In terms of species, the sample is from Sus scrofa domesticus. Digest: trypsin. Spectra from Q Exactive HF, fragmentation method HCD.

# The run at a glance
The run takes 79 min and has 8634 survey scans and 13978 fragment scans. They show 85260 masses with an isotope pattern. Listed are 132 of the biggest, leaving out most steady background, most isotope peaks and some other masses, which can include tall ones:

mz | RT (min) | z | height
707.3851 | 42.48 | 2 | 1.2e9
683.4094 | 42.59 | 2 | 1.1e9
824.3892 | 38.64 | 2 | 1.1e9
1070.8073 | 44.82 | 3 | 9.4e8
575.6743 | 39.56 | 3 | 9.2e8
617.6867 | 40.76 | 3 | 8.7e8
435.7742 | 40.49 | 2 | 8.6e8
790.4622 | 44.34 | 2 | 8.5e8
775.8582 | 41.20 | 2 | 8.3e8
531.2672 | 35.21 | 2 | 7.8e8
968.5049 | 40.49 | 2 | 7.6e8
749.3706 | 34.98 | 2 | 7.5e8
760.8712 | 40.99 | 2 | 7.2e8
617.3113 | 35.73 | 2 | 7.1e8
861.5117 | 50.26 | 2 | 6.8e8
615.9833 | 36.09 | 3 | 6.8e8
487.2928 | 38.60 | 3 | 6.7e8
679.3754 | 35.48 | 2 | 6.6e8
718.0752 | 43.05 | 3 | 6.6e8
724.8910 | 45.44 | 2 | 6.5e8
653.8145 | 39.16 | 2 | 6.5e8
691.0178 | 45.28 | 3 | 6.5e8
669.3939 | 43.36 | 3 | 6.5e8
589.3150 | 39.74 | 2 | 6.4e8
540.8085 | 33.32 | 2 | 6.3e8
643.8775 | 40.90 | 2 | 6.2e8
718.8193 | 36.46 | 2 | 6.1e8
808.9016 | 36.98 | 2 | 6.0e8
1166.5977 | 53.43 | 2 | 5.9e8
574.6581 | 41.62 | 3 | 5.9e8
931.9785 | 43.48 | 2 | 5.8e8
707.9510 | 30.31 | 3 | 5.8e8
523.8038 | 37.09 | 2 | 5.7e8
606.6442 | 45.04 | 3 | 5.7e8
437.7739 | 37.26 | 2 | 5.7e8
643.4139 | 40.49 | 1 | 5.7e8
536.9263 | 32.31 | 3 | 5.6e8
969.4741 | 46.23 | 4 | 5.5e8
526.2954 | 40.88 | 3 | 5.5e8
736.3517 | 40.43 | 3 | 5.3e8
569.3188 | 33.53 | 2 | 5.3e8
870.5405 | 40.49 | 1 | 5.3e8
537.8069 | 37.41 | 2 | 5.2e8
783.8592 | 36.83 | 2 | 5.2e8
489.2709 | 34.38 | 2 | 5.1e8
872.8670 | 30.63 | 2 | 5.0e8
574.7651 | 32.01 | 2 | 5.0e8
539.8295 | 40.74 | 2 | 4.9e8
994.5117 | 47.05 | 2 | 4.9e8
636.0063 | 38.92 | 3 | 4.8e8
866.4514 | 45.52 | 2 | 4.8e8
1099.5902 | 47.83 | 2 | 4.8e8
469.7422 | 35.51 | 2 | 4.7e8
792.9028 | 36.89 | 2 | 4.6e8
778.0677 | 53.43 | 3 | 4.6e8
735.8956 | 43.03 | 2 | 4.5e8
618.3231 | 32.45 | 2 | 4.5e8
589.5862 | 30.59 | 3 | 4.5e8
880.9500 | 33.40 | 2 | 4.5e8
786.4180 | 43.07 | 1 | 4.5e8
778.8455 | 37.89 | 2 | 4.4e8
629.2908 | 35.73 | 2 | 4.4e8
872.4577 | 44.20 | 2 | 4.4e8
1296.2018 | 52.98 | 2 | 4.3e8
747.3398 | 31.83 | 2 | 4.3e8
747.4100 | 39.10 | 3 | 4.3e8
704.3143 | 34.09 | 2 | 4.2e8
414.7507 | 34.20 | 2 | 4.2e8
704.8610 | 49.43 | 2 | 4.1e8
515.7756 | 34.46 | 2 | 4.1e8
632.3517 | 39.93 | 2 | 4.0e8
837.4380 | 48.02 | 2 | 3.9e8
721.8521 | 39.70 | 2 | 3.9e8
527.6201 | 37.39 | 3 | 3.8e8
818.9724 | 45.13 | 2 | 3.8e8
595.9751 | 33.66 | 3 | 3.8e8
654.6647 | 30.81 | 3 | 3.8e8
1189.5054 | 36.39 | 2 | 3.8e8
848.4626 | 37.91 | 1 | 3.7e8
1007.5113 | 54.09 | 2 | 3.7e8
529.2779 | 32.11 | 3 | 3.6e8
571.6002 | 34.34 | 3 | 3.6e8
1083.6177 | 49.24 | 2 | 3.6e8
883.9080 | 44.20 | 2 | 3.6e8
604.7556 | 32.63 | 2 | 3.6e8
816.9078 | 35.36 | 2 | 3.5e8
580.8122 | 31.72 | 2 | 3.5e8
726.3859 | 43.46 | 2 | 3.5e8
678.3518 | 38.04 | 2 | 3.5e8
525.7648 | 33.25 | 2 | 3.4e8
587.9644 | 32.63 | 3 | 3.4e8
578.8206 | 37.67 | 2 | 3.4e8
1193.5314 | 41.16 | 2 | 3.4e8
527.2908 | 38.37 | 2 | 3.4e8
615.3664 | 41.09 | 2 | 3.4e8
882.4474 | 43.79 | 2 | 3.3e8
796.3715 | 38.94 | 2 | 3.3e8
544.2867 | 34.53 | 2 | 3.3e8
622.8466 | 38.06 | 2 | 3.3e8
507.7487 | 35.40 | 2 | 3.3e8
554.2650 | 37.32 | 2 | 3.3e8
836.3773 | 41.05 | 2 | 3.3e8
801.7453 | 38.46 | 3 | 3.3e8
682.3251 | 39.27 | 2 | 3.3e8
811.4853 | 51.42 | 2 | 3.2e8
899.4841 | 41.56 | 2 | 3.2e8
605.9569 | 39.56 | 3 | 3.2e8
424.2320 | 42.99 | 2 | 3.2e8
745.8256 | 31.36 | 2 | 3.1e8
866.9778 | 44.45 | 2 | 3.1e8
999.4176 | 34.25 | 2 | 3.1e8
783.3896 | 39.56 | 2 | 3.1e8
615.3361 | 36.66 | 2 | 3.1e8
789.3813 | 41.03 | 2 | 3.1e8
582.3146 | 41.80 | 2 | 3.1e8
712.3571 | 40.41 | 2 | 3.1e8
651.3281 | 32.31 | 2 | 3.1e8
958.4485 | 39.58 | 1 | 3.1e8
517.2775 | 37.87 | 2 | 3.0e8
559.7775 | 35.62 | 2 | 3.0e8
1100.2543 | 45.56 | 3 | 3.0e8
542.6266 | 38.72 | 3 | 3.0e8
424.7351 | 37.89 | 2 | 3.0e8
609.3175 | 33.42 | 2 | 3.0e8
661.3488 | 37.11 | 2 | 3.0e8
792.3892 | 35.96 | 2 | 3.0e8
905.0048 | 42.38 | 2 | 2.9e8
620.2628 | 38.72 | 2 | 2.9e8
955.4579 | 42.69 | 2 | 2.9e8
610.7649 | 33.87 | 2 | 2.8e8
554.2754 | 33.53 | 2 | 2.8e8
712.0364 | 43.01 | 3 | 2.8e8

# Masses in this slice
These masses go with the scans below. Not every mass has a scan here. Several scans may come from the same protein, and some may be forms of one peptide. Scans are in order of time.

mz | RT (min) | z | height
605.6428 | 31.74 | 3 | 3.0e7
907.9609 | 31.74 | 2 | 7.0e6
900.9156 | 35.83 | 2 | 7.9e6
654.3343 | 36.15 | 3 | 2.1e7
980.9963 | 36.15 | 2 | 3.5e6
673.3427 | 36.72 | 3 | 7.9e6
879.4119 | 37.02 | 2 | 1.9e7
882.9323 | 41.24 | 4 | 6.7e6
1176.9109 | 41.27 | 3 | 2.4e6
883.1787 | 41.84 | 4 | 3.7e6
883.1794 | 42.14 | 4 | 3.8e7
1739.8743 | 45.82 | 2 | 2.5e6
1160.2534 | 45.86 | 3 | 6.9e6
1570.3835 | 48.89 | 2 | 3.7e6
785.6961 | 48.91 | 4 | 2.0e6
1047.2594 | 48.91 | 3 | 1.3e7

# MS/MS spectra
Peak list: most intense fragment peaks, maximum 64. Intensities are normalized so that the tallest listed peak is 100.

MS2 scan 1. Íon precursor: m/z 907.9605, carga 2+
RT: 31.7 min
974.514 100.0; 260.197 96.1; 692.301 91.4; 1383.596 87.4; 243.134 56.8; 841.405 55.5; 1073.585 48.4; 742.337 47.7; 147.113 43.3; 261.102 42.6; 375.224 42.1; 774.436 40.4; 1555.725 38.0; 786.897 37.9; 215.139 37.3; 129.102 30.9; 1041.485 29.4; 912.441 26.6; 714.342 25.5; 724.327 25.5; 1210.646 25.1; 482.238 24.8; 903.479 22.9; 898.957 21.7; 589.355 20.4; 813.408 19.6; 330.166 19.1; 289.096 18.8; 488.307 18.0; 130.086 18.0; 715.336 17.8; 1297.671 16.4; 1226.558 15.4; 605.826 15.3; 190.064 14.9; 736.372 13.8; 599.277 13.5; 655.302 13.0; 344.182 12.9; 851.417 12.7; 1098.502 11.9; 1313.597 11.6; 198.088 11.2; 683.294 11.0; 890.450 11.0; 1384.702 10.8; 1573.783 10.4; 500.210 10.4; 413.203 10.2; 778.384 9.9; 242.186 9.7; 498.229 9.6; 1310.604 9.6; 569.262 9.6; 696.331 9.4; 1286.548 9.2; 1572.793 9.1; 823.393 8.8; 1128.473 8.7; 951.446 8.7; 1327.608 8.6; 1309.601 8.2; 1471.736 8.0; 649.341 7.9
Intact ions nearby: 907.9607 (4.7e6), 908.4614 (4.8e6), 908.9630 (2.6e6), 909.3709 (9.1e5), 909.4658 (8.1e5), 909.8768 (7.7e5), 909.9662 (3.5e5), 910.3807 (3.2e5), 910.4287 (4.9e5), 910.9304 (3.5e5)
Explained peaks: {"147.113": "y1 +K", "260.197": "y2 +L", "375.224": "y3 +D", "488.307": "y4 +L", "589.355": "y5 +T", "774.436": "y7 +GQ", "903.479": "y8 +E", "974.514": "y9 +A", "1073.585": "y10 +V", "1210.646": "y11 +H", "605.826": "y11^2", "1297.671": "y12 +S", "649.341": "y12^2", "1384.702": "y13 +S", "1471.736": "y14 +S", "736.372": "y14^2", "1572.793": "y15 +T", "786.897": "y15^2", "851.417": "y16^2 +E", "243.134": "b2 +IE", "344.182": "b3 +T", "742.337": "b7", "841.405": "b8 +V", "912.441": "b9 +A", "1041.485": "b10 +E", "1098.502": "b11 +G", "1226.558": "b12 +Q", "1327.608": "b13 +T", "1555.725": "b15 +LD", "129.102": "y1-18", "130.086": "y1-17", "242.186": "y2-18", "778.384": "y15-17^2", "413.203": "b4-18", "724.327": "b7-18", "823.393": "b8-18", "1309.601": "b13-18", "655.302": "b13-18^2", "215.139": "a2", "714.342": "a7", "813.408": "a8", "898.957": "p-18^2", "330.166": "internal-TLD", "1310.604": "b13-18 13C", "1573.783": "y15 13C"}
Leading candidate: IETSSSHVAEGQTLDLK, probability 0.99

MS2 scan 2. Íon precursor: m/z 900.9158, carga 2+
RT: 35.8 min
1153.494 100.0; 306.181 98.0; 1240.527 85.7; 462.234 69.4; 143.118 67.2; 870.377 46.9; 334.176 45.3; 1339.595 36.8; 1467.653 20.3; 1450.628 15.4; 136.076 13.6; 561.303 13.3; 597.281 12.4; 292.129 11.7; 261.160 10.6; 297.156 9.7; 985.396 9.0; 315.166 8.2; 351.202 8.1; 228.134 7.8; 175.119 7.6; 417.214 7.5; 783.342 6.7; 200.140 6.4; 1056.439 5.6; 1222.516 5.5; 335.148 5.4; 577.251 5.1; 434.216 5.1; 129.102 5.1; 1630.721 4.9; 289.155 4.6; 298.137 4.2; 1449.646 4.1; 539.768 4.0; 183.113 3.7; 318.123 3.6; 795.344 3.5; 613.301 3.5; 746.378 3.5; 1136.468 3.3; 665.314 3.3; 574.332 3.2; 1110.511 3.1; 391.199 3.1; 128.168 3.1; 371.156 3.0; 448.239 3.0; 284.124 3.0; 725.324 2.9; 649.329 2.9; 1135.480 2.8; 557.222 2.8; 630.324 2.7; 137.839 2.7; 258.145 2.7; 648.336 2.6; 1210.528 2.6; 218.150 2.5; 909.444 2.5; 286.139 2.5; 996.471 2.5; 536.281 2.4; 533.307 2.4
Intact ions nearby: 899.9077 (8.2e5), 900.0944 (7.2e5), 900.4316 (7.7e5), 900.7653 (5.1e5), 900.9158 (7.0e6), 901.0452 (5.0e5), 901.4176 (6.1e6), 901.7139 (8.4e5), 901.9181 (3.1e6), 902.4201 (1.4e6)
Explained peaks: {"175.119": "y1 +R", "335.148": "y2 +C(cam)", "434.216": "y3 +V", "597.281": "y4 +Y", "783.342": "y6 +GE", "870.377": "y7 +S", "985.396": "y8 +D", "1056.439": "y9 +A", "1153.494": "y10 +P", "577.251": "y10^2", "1240.527": "y11 +S", "1339.595": "y12 +V", "1467.653": "y13 +Q", "1630.721": "y14 +Y", "334.176": "b2 +(cam)-LY", "462.234": "b3 +Q", "561.303": "b4 +V", "648.336": "b5 +S", "318.123": "y2-17", "1135.480": "y10-18", "1136.468": "y10-17", "1222.516": "y11-18", "1450.628": "y13-17", "725.324": "y13-18^2", "630.324": "b5-18", "1449.646": "b13-17", "143.118": "a1", "306.181": "a2", "533.307": "a4", "200.140": "internal-QV-28", "228.134": "internal-QV", "284.124": "internal-PAD", "292.129": "internal-YQ", "297.156": "internal-QVS-18", "315.166": "internal-QVS", "371.156": "internal-SPAD", "391.199": "internal-YQV", "557.222": "internal-PADSGE", "136.076": "imm Y"}
Leading candidate: (cam)-LYQVSPADSGEYVC(cam)R, probability 0.85

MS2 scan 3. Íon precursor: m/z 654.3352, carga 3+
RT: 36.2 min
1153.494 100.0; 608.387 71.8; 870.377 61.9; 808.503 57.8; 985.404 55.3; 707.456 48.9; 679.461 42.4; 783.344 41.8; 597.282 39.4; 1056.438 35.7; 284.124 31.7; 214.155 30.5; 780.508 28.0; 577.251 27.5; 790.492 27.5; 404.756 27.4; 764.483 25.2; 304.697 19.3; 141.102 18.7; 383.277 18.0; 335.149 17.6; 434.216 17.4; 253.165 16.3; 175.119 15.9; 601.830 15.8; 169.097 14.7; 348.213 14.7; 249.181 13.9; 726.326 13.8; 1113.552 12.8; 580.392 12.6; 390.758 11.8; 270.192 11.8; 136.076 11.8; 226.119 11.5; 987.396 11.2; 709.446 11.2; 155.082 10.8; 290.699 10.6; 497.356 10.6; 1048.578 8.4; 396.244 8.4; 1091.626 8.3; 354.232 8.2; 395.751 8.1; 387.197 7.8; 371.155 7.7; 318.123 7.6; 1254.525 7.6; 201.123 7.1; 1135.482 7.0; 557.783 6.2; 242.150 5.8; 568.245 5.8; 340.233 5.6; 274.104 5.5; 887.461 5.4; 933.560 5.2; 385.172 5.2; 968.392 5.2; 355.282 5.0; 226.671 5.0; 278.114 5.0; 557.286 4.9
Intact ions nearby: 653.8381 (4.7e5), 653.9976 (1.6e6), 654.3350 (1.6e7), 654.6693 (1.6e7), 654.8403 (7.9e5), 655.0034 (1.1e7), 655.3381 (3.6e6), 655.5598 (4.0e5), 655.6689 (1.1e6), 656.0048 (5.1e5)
Explained peaks: {"175.119": "y1 +R", "335.149": "y2 +C(cam)", "434.216": "y3 +V", "597.282": "y4 +Y", "726.326": "y5 +E", "783.344": "y6 +G", "870.377": "y7 +S", "985.404": "y8 +D", "1056.438": "y9 +A", "1153.494": "y10 +P", "577.251": "y10^2", "270.192": "b2 +LR", "383.277": "b3 +L", "608.387": "b5 +PQ", "304.697": "b5^2", "707.456": "b6 +V", "354.232": "b6^2", "808.503": "b7 +T", "404.756": "b7^2", "1091.626": "b10 +PAD", "318.123": "y2-17", "1135.482": "y10-18", "568.245": "y10-18^2", "253.165": "b2-17", "790.492": "b7-18", "395.751": "b7-18^2", "396.244": "b7-17^2", "355.282": "a3", "580.392": "a5", "679.461": "a6", "780.508": "a7", "141.102": "internal-PA-28", "169.097": "internal-PA", "201.123": "internal-VT", "226.119": "internal-PQ", "274.104": "internal-ADS", "284.124": "internal-PAD", "371.155": "internal-PADS", "385.172": "internal-TPAD", "136.076": "imm Y"}
Leading candidate: LRLPQVTPADSGEYVC(cam)R, probability 0.99

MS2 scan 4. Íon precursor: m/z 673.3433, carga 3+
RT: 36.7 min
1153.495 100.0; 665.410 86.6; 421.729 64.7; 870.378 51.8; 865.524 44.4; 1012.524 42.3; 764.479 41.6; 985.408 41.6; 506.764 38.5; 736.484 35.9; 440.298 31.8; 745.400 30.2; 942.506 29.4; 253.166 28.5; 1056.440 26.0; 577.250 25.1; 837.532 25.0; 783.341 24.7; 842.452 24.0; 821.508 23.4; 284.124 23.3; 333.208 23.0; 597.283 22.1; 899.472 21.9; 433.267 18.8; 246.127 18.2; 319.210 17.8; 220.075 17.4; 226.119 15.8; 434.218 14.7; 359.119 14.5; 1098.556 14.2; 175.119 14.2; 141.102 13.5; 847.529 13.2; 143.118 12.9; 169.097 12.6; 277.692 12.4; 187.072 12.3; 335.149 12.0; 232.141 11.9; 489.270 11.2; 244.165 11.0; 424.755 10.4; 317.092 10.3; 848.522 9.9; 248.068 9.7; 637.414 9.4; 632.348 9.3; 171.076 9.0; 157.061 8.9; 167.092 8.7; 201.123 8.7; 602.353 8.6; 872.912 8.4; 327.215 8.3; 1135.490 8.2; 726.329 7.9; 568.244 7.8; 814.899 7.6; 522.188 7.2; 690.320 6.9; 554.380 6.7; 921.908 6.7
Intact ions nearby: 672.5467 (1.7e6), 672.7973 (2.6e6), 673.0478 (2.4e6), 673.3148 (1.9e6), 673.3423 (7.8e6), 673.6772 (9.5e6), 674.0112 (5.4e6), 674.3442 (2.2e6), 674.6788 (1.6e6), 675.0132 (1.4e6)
Against scan 3, the neutral mass is about 57.02 Da heavier. Recurring here: scan 3's y4, y5, y6, y7, y8, y9, y10 and y10^2. Shifted by that mass, divided by the ion's charge: scan 3's b2 to 327.215, b3 to 440.298, b5 to 665.410, b5^2 to 333.208, b6 to 764.479.
Explained peaks: {"175.119": "y1 +R", "335.149": "y2 +C(cam)", "434.218": "y3 +V", "597.283": "y4 +Y", "726.329": "y5 +E", "783.341": "y6 +G", "870.378": "y7 +S", "985.408": "y8 +D", "1056.440": "y9 +A", "1153.495": "y10 +P", "577.250": "y10^2", "327.215": "b2 +(cam)-LR", "440.298": "b3 +L", "665.410": "b5 +PQ", "333.208": "b5^2", "764.479": "b6 +V", "865.524": "b7 +T", "433.267": "b7^2", "1135.490": "y10-18", "568.244": "y10-18^2", "424.755": "b7-17^2", "143.118": "a1", "637.414": "a5", "736.484": "a6", "837.532": "a7", "141.102": "internal-PA-28", "169.097": "internal-PA", "187.072": "internal-AD", "201.123": "internal-VT", "226.119": "internal-PQ", "284.124": "internal-PAD"}
Leading candidate: (cam)-LRLPQVTPADSGEYVC(cam)R, probability 0.70

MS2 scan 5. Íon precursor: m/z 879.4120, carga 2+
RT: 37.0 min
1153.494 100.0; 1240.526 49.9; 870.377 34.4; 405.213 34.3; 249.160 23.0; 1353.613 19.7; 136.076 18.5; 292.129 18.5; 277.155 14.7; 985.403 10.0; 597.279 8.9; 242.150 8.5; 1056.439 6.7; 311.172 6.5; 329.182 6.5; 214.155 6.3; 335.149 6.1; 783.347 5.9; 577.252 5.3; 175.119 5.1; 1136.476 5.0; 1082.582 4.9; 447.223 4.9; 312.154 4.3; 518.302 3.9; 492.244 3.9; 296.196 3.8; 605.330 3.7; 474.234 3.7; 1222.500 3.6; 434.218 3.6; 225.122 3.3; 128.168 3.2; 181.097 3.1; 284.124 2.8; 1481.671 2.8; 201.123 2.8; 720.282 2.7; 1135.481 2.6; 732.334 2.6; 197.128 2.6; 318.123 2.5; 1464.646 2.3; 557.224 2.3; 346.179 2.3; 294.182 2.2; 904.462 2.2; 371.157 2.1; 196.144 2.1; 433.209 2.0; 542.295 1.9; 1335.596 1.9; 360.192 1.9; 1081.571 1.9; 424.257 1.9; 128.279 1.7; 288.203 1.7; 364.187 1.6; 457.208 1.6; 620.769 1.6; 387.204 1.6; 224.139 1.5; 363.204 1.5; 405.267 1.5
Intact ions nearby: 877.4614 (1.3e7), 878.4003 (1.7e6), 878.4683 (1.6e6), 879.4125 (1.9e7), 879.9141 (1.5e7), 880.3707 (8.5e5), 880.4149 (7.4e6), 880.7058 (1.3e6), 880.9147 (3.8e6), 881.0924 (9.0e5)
Explained peaks: {"175.119": "y1 +R", "335.149": "y2 +C(cam)", "434.218": "y3 +V", "597.279": "y4 +Y", "783.347": "y6 +GE", "870.377": "y7 +S", "985.403": "y8 +D", "1056.439": "y9 +A", "1153.494": "y10 +P", "577.252": "y10^2", "1240.526": "y11 +S", "620.769": "y11^2", "1353.613": "y12 +L", "1481.671": "y13 +Q", "277.155": "b2 +LY", "405.213": "b3 +Q", "518.302": "b4 +L", "605.330": "b5 +S", "318.123": "y2-17", "1135.481": "y10-18", "1136.476": "y10-17", "1335.596": "y12-18", "1464.646": "y13-17", "732.334": "y13-18^2", "387.204": "b3-18", "249.160": "a2", "201.123": "internal-LS", "214.155": "internal-QL-28", "242.150": "internal-QL", "284.124": "internal-PAD", "292.129": "internal-YQ", "311.172": "internal-QLS-18", "329.182": "internal-QLS", "371.157": "internal-SPAD", "492.244": "internal-YQLS", "557.224": "internal-PADSGE", "136.076": "imm Y"}
Leading candidate: LYQLSPADSGEYVC(cam)R, probability 0.99

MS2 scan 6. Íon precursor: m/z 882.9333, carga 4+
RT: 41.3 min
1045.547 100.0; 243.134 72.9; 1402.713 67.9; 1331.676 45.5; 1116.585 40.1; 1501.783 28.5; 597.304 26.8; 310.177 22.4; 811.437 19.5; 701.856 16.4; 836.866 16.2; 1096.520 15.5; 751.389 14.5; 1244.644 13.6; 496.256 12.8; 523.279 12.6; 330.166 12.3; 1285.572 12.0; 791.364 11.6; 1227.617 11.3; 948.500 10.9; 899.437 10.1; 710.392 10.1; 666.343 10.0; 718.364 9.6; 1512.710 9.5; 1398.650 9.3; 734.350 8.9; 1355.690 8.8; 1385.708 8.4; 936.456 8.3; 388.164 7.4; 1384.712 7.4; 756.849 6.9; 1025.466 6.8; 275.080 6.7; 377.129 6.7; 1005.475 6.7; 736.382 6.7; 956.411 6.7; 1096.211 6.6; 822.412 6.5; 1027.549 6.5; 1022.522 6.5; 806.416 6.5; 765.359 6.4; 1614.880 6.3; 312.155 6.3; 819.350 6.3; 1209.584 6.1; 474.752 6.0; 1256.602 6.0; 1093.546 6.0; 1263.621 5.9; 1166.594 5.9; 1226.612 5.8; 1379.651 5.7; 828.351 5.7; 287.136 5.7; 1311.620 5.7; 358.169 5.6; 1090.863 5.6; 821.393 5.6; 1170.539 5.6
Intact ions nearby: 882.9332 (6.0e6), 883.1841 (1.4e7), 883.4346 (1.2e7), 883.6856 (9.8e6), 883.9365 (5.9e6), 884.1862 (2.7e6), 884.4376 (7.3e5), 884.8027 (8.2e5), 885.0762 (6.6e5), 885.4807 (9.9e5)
Explained peaks: {"310.177": "y2 +YK", "496.256": "y3 +W", "597.304": "y4 +T", "710.392": "y5 +I", "811.437": "y6 +T", "948.500": "y7 +H", "474.752": "y7^2", "1045.547": "y8 +P", "523.279": "y8^2", "1116.585": "y9 +A", "1244.644": "y10 +Q", "1331.676": "y11 +S", "666.343": "y11^2", "1402.713": "y12 +A", "701.856": "y12^2", "1501.783": "y13 +V", "751.389": "y13^2", "1614.880": "y14 +L", "243.134": "b2 +IE", "330.166": "b3 +S", "1227.617": "y10-17", "1384.712": "y12-18", "936.456": "y16-17^2", "312.155": "b3-18", "1005.475": "b19-18^2", "275.080": "internal-NC(cam)", "287.136": "internal-ASQ", "377.129": "internal-SSSD", "388.164": "internal-LNC(cam)", "736.382": "internal-PHTITW", "1385.708": "y12-18 13C"}
Leading candidate: IESSSDSLANGHTLDLNC(cam)LVASQAPHTITWYK, probability 0.99

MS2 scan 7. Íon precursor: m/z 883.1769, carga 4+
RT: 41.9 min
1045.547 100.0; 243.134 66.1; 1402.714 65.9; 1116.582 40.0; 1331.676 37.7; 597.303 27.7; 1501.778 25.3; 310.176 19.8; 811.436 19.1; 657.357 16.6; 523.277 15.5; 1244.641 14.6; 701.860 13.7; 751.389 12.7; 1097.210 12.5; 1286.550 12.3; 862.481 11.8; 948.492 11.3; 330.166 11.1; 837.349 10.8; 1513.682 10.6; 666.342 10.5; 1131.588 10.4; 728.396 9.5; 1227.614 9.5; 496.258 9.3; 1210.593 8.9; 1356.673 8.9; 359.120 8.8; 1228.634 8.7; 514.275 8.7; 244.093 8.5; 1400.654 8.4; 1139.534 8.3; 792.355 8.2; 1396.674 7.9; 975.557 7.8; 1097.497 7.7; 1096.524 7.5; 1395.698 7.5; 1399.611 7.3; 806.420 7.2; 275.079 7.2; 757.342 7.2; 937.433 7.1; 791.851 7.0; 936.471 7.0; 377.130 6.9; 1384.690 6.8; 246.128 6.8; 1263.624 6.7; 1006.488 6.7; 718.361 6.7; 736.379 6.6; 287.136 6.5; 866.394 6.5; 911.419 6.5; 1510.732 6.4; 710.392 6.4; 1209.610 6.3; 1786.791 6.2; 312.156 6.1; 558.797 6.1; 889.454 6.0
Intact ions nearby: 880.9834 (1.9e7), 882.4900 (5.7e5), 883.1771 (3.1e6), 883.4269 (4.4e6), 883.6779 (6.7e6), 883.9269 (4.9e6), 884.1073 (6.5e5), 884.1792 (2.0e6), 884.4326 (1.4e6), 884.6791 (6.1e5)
Explained peaks: {"310.176": "y2 +YK", "496.258": "y3 +W", "597.303": "y4 +T", "710.392": "y5 +I", "811.436": "y6 +T", "948.492": "y7 +H", "1045.547": "y8 +P", "523.277": "y8^2", "1116.582": "y9 +A", "558.797": "y9^2", "1244.641": "y10 +Q", "1331.676": "y11 +S", "666.342": "y11^2", "1402.714": "y12 +A", "701.860": "y12^2", "1501.778": "y13 +V", "751.389": "y13^2", "1096.524": "y30^3", "1139.534": "y31^3 +E", "243.134": "b2 +IE", "330.166": "b3 +S", "514.275": "y8-18^2", "1227.614": "y10-17", "1384.690": "y12-18", "936.471": "y16-17^2", "312.156": "b3-18", "244.093": "internal-AN(deam)G", "275.079": "internal-NC(cam)", "287.136": "internal-ASQ", "377.130": "internal-SSSD", "736.379": "internal-PHTITW"}
Leading candidate: IESSSDSLAN(deam)GHTLDLNC(cam)LVASQAPHTITWYK, probability 0.50 or IESSSDSLANGHTLDLN(deam)C(cam)LVASQAPHTITWYK, probability 0.35
Too few site-determining ions to place the modification firmly.

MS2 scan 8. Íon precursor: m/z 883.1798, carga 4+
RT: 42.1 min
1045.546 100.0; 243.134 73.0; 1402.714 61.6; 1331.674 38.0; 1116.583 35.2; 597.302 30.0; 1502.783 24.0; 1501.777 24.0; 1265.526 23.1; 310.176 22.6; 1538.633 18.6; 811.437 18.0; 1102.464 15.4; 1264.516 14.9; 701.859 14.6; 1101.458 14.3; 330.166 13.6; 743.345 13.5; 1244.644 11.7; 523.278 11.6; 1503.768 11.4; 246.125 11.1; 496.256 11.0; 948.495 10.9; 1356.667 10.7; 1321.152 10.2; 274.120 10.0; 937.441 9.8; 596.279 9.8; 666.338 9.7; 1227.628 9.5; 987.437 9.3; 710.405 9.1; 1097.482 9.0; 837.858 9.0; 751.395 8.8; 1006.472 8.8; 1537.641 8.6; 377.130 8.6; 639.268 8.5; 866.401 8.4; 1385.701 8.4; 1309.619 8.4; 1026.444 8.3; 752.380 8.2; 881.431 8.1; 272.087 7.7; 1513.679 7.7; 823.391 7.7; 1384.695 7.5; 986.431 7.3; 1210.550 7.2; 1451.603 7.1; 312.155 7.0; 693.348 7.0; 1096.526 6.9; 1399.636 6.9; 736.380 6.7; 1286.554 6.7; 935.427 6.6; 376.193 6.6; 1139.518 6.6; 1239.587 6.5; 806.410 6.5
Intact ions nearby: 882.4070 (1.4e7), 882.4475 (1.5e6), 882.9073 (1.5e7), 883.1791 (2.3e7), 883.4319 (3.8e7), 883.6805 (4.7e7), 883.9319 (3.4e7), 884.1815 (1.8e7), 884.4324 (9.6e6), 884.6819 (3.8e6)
Relative to scan 6, this peptide measures about 0.99 Da heavier. Shared peaks include scan 6's y9, y10, y11, y11^2, y12, y12^2, y13 and y13^2.
Explained peaks: {"310.176": "y2 +YK", "496.256": "y3 +W", "597.302": "y4 +T", "811.437": "y6 +TI", "948.495": "y7 +H", "1045.546": "y8 +P", "523.278": "y8^2", "1116.583": "y9 +A", "1244.644": "y10 +Q", "1331.674": "y11 +S", "666.338": "y11^2", "1402.714": "y12 +A", "701.859": "y12^2", "1501.777": "y13 +V", "751.395": "y13^2", "1096.526": "y30^3", "243.134": "b2 +IE", "330.166": "b3 +S", "1384.695": "y12-18", "312.155": "b3-18", "246.125": "internal-C(cam)L-28", "274.120": "internal-C(cam)L", "377.130": "internal-SSSD", "736.380": "internal-PHTITW", "1385.701": "y12-18 13C", "1502.783": "y13 13C"}
Leading candidate: IESSSDSLAN(deam)GHTLDLNC(cam)LVASQAPHTITWYK, probability 0.70 or IESSSDSLANGHTLDLN(deam)C(cam)LVASQAPHTITWYK, probability 0.15
Too few site-determining ions to place the modification firmly.

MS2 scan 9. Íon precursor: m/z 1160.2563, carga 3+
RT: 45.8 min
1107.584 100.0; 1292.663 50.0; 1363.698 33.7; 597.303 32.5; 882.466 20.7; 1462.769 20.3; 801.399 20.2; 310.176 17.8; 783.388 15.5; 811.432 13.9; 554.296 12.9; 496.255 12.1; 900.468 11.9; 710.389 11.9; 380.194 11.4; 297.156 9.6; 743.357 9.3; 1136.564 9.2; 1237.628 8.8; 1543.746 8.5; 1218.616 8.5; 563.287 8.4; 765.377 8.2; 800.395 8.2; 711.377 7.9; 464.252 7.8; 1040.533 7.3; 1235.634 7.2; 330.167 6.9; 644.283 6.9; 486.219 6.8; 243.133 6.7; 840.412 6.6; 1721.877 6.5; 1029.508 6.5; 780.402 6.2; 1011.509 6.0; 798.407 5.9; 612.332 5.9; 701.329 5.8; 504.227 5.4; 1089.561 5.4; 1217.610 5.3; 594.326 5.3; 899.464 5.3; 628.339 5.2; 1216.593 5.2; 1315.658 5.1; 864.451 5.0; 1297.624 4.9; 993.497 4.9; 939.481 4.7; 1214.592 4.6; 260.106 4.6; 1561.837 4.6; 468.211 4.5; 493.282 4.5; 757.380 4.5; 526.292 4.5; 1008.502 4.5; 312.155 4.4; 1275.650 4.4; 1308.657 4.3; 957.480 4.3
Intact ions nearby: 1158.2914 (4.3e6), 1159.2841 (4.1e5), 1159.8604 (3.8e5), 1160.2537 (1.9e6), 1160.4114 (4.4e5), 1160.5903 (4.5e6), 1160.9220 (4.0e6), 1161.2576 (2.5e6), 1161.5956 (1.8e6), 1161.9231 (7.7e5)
Explained peaks: {"310.176": "y2 +YK", "496.255": "y3 +W", "597.303": "y4 +T", "710.389": "y5 +I", "811.432": "y6 +T", "882.466": "y7 +A", "1107.584": "y9 +PQ", "554.296": "y9^2", "1235.634": "y10 +Q", "1292.663": "y11 +G", "1363.698": "y12 +A", "1462.769": "y13 +V", "1561.837": "y14 +V", "1721.877": "y15 +C(cam)", "243.133": "b2 +IE", "330.167": "b3 +S", "504.227": "b5 +SS", "801.399": "b8 +PTV", "900.468": "b9 +V", "1029.508": "b10 +E", "1214.592": "b12 +GQ", "1543.746": "b15 +TLD", "993.497": "y8-17", "1218.616": "y10-17", "312.155": "b3-18", "486.219": "b5-18", "783.388": "b8-18", "1297.624": "b13-18", "260.106": "internal-C(cam)V", "297.156": "internal-PQA", "612.332": "internal-PQATIT"}
Leading candidate: IESSSPTVVEGQTLDLTC(cam)VVAGQPQATITWYK, probability 0.99

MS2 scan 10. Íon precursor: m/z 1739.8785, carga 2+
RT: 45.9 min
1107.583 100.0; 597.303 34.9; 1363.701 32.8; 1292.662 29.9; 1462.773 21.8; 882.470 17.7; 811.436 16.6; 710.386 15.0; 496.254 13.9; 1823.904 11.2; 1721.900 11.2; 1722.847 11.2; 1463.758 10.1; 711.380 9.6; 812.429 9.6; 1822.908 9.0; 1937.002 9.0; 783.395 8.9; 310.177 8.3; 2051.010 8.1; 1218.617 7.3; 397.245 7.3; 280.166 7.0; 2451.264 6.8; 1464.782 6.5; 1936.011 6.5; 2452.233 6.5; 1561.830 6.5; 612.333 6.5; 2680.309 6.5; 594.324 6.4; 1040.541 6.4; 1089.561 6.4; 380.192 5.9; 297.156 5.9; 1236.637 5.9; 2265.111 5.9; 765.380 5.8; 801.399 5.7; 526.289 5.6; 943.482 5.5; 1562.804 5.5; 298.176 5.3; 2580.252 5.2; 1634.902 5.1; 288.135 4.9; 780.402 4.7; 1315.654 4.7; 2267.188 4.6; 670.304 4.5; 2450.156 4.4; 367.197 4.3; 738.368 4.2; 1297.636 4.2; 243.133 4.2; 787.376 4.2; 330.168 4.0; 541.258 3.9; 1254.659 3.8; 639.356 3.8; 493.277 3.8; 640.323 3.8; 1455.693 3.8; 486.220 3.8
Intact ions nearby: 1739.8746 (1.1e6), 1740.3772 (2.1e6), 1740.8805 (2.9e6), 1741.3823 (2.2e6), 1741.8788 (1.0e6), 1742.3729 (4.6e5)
Same neutral mass as scan 9, in a different charge state and at about the same time. Shared peaks include that scan's y5, y6, y7, y9, y11, y12, y13 and y14.
Explained peaks: {"310.177": "y2 +YK", "496.254": "y3 +W", "597.303": "y4 +T", "710.386": "y5 +I", "811.436": "y6 +T", "882.470": "y7 +A", "1107.583": "y9 +PQ", "1292.662": "y11 +GQ", "1363.701": "y12 +A", "1462.773": "y13 +V", "1561.830": "y14 +V", "1822.908": "y16 +TC(cam)", "1936.011": "y17 +L", "2051.010": "y18 +D", "243.133": "b2 +IE", "330.168": "b3 +S", "801.399": "b8", "1315.654": "b13", "1089.561": "y9-18", "1218.617": "y10-17", "486.220": "b5-18", "783.395": "b8-18", "1297.636": "b13-18", "2580.252": "b25-17", "280.166": "internal-PTV-18", "288.135": "internal-TW", "297.156": "internal-PQA", "298.176": "internal-PTV", "397.245": "internal-PTVV", "526.289": "internal-PTVVE", "612.333": "internal-PQATIT", "1823.904": "y16 13C", "1937.002": "y17 13C"}
Leading candidate: IESSSPTVVEGQTLDLTC(cam)VVAGQPQATITWYK, probability 0.99

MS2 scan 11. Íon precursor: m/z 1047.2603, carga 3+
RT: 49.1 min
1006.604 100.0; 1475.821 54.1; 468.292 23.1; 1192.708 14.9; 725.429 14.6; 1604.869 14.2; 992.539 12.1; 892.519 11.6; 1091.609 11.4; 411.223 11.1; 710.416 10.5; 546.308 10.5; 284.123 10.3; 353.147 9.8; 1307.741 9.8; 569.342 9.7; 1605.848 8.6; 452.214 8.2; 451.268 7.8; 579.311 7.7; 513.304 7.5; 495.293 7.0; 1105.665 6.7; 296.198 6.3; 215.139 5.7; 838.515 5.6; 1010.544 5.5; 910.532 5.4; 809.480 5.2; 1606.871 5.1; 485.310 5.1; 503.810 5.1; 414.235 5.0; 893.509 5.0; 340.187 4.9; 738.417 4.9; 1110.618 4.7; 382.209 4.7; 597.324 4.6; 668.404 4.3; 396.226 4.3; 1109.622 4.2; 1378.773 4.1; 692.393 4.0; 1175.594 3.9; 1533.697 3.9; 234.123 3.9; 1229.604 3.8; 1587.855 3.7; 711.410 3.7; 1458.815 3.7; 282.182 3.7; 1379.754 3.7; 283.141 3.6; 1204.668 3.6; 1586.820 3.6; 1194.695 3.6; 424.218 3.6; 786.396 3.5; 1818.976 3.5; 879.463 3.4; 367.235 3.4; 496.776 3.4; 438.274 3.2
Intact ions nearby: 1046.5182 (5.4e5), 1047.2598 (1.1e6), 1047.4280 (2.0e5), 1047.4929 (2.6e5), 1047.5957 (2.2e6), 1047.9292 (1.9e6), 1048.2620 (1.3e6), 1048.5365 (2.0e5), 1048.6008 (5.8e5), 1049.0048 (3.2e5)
Explained peaks: {"468.292": "y4", "569.342": "y5 +T", "668.404": "y6 +V", "725.429": "y7 +G", "838.515": "y8 +L", "1006.604": "y10 +PA", "503.810": "y10^2", "1105.665": "y11 +V", "1192.708": "y12 +S", "1307.741": "y13 +D", "1378.773": "y14 +A", "1475.821": "y15 +P", "738.417": "y15^2", "1604.869": "y16 +E", "1818.976": "y18 +TI", "414.235": "b5", "513.304": "b6 +V", "1010.544": "b11", "1109.622": "b12 +V", "451.268": "y4-17", "892.519": "y9-17", "1458.815": "y15-17", "1587.855": "y16-17", "396.226": "b5-18", "495.293": "b6-18", "992.539": "b11-18", "1091.609": "b12-18", "485.310": "a6", "215.139": "internal-TI", "282.182": "internal-PAL", "284.123": "internal-PAD", "340.187": "internal-PLE", "411.223": "internal-PLEA", "438.274": "internal-PALGV", "597.324": "internal-PLEASV", "1110.618": "b12 13C"}
Leading candidate: IVGGSVPLEASVLVTIEPADSVPALGVTPPVR, probability 0.99

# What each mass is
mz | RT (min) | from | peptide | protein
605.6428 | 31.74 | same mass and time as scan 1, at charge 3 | IETSSSHVAEGQTLDLK | Basement membrane-specific heparan sulfate proteoglycan core protein (A0A481BCW8)
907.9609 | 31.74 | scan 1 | IETSSSHVAEGQTLDLK | Basement membrane-specific heparan sulfate proteoglycan core protein (A0A481BCW8)
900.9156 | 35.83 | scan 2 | (cam)-LYQVSPADSGEYVC(cam)R | Basement membrane-specific heparan sulfate proteoglycan core protein (A0A481BCW8)
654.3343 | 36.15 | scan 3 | LRLPQVTPADSGEYVC(cam)R | Basement membrane-specific heparan sulfate proteoglycan core protein (A0A481BCW8)
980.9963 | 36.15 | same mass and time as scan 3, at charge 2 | LRLPQVTPADSGEYVC(cam)R | Basement membrane-specific heparan sulfate proteoglycan core protein (A0A481BCW8)
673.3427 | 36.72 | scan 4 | (cam)-LRLPQVTPADSGEYVC(cam)R (uncertain) | Basement membrane-specific heparan sulfate proteoglycan core protein (A0A481BCW8), if the peptide is right
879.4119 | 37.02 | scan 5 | LYQLSPADSGEYVC(cam)R | Basement membrane-specific heparan sulfate proteoglycan core protein (A0A481BCW8)
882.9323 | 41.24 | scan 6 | IESSSDSLANGHTLDLNC(cam)LVASQAPHTITWYK | Basement membrane-specific heparan sulfate proteoglycan core protein (A0A481BCW8)
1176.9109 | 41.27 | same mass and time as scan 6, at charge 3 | IESSSDSLANGHTLDLNC(cam)LVASQAPHTITWYK | Basement membrane-specific heparan sulfate proteoglycan core protein (A0A481BCW8)
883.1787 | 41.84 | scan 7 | IESSSDSLAN(deam)GHTLDLNC(cam)LVASQAPHTITWYK (site uncertain) | Basement membrane-specific heparan sulfate proteoglycan core protein (A0A481BCW8)
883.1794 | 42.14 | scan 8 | IESSSDSLAN(deam)GHTLDLNC(cam)LVASQAPHTITWYK (site uncertain) | Basement membrane-specific heparan sulfate proteoglycan core protein (A0A481BCW8)
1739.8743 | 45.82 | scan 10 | IESSSPTVVEGQTLDLTC(cam)VVAGQPQATITWYK | Basement membrane-specific heparan sulfate proteoglycan core protein (A0A481BCW8)
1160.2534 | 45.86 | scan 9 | IESSSPTVVEGQTLDLTC(cam)VVAGQPQATITWYK | Basement membrane-specific heparan sulfate proteoglycan core protein (A0A481BCW8)
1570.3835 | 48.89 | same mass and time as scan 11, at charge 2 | IVGGSVPLEASVLVTIEPADSVPALGVTPPVR | Basement membrane-specific heparan sulfate proteoglycan core protein (A0A481BCW8)
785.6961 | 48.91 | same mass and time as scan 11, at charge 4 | IVGGSVPLEASVLVTIEPADSVPALGVTPPVR | Basement membrane-specific heparan sulfate proteoglycan core protein (A0A481BCW8)
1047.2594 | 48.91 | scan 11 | IVGGSVPLEASVLVTIEPADSVPALGVTPPVR | Basement membrane-specific heparan sulfate proteoglycan core protein (A0A481BCW8)

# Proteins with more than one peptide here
- Scans 1, 2, 3, 5, 6, 7, 8, 9, 10 and 11: 7 peptides of Basement membrane-specific heparan sulfate proteoglycan core protein (A0A481BCW8). These scans cover residues 2407-2453, 2501-2517, 2551-2582, 2647-2678, 2793-2807 and 2844-2860 of its 4403 residues. Scan 4 may belong here too.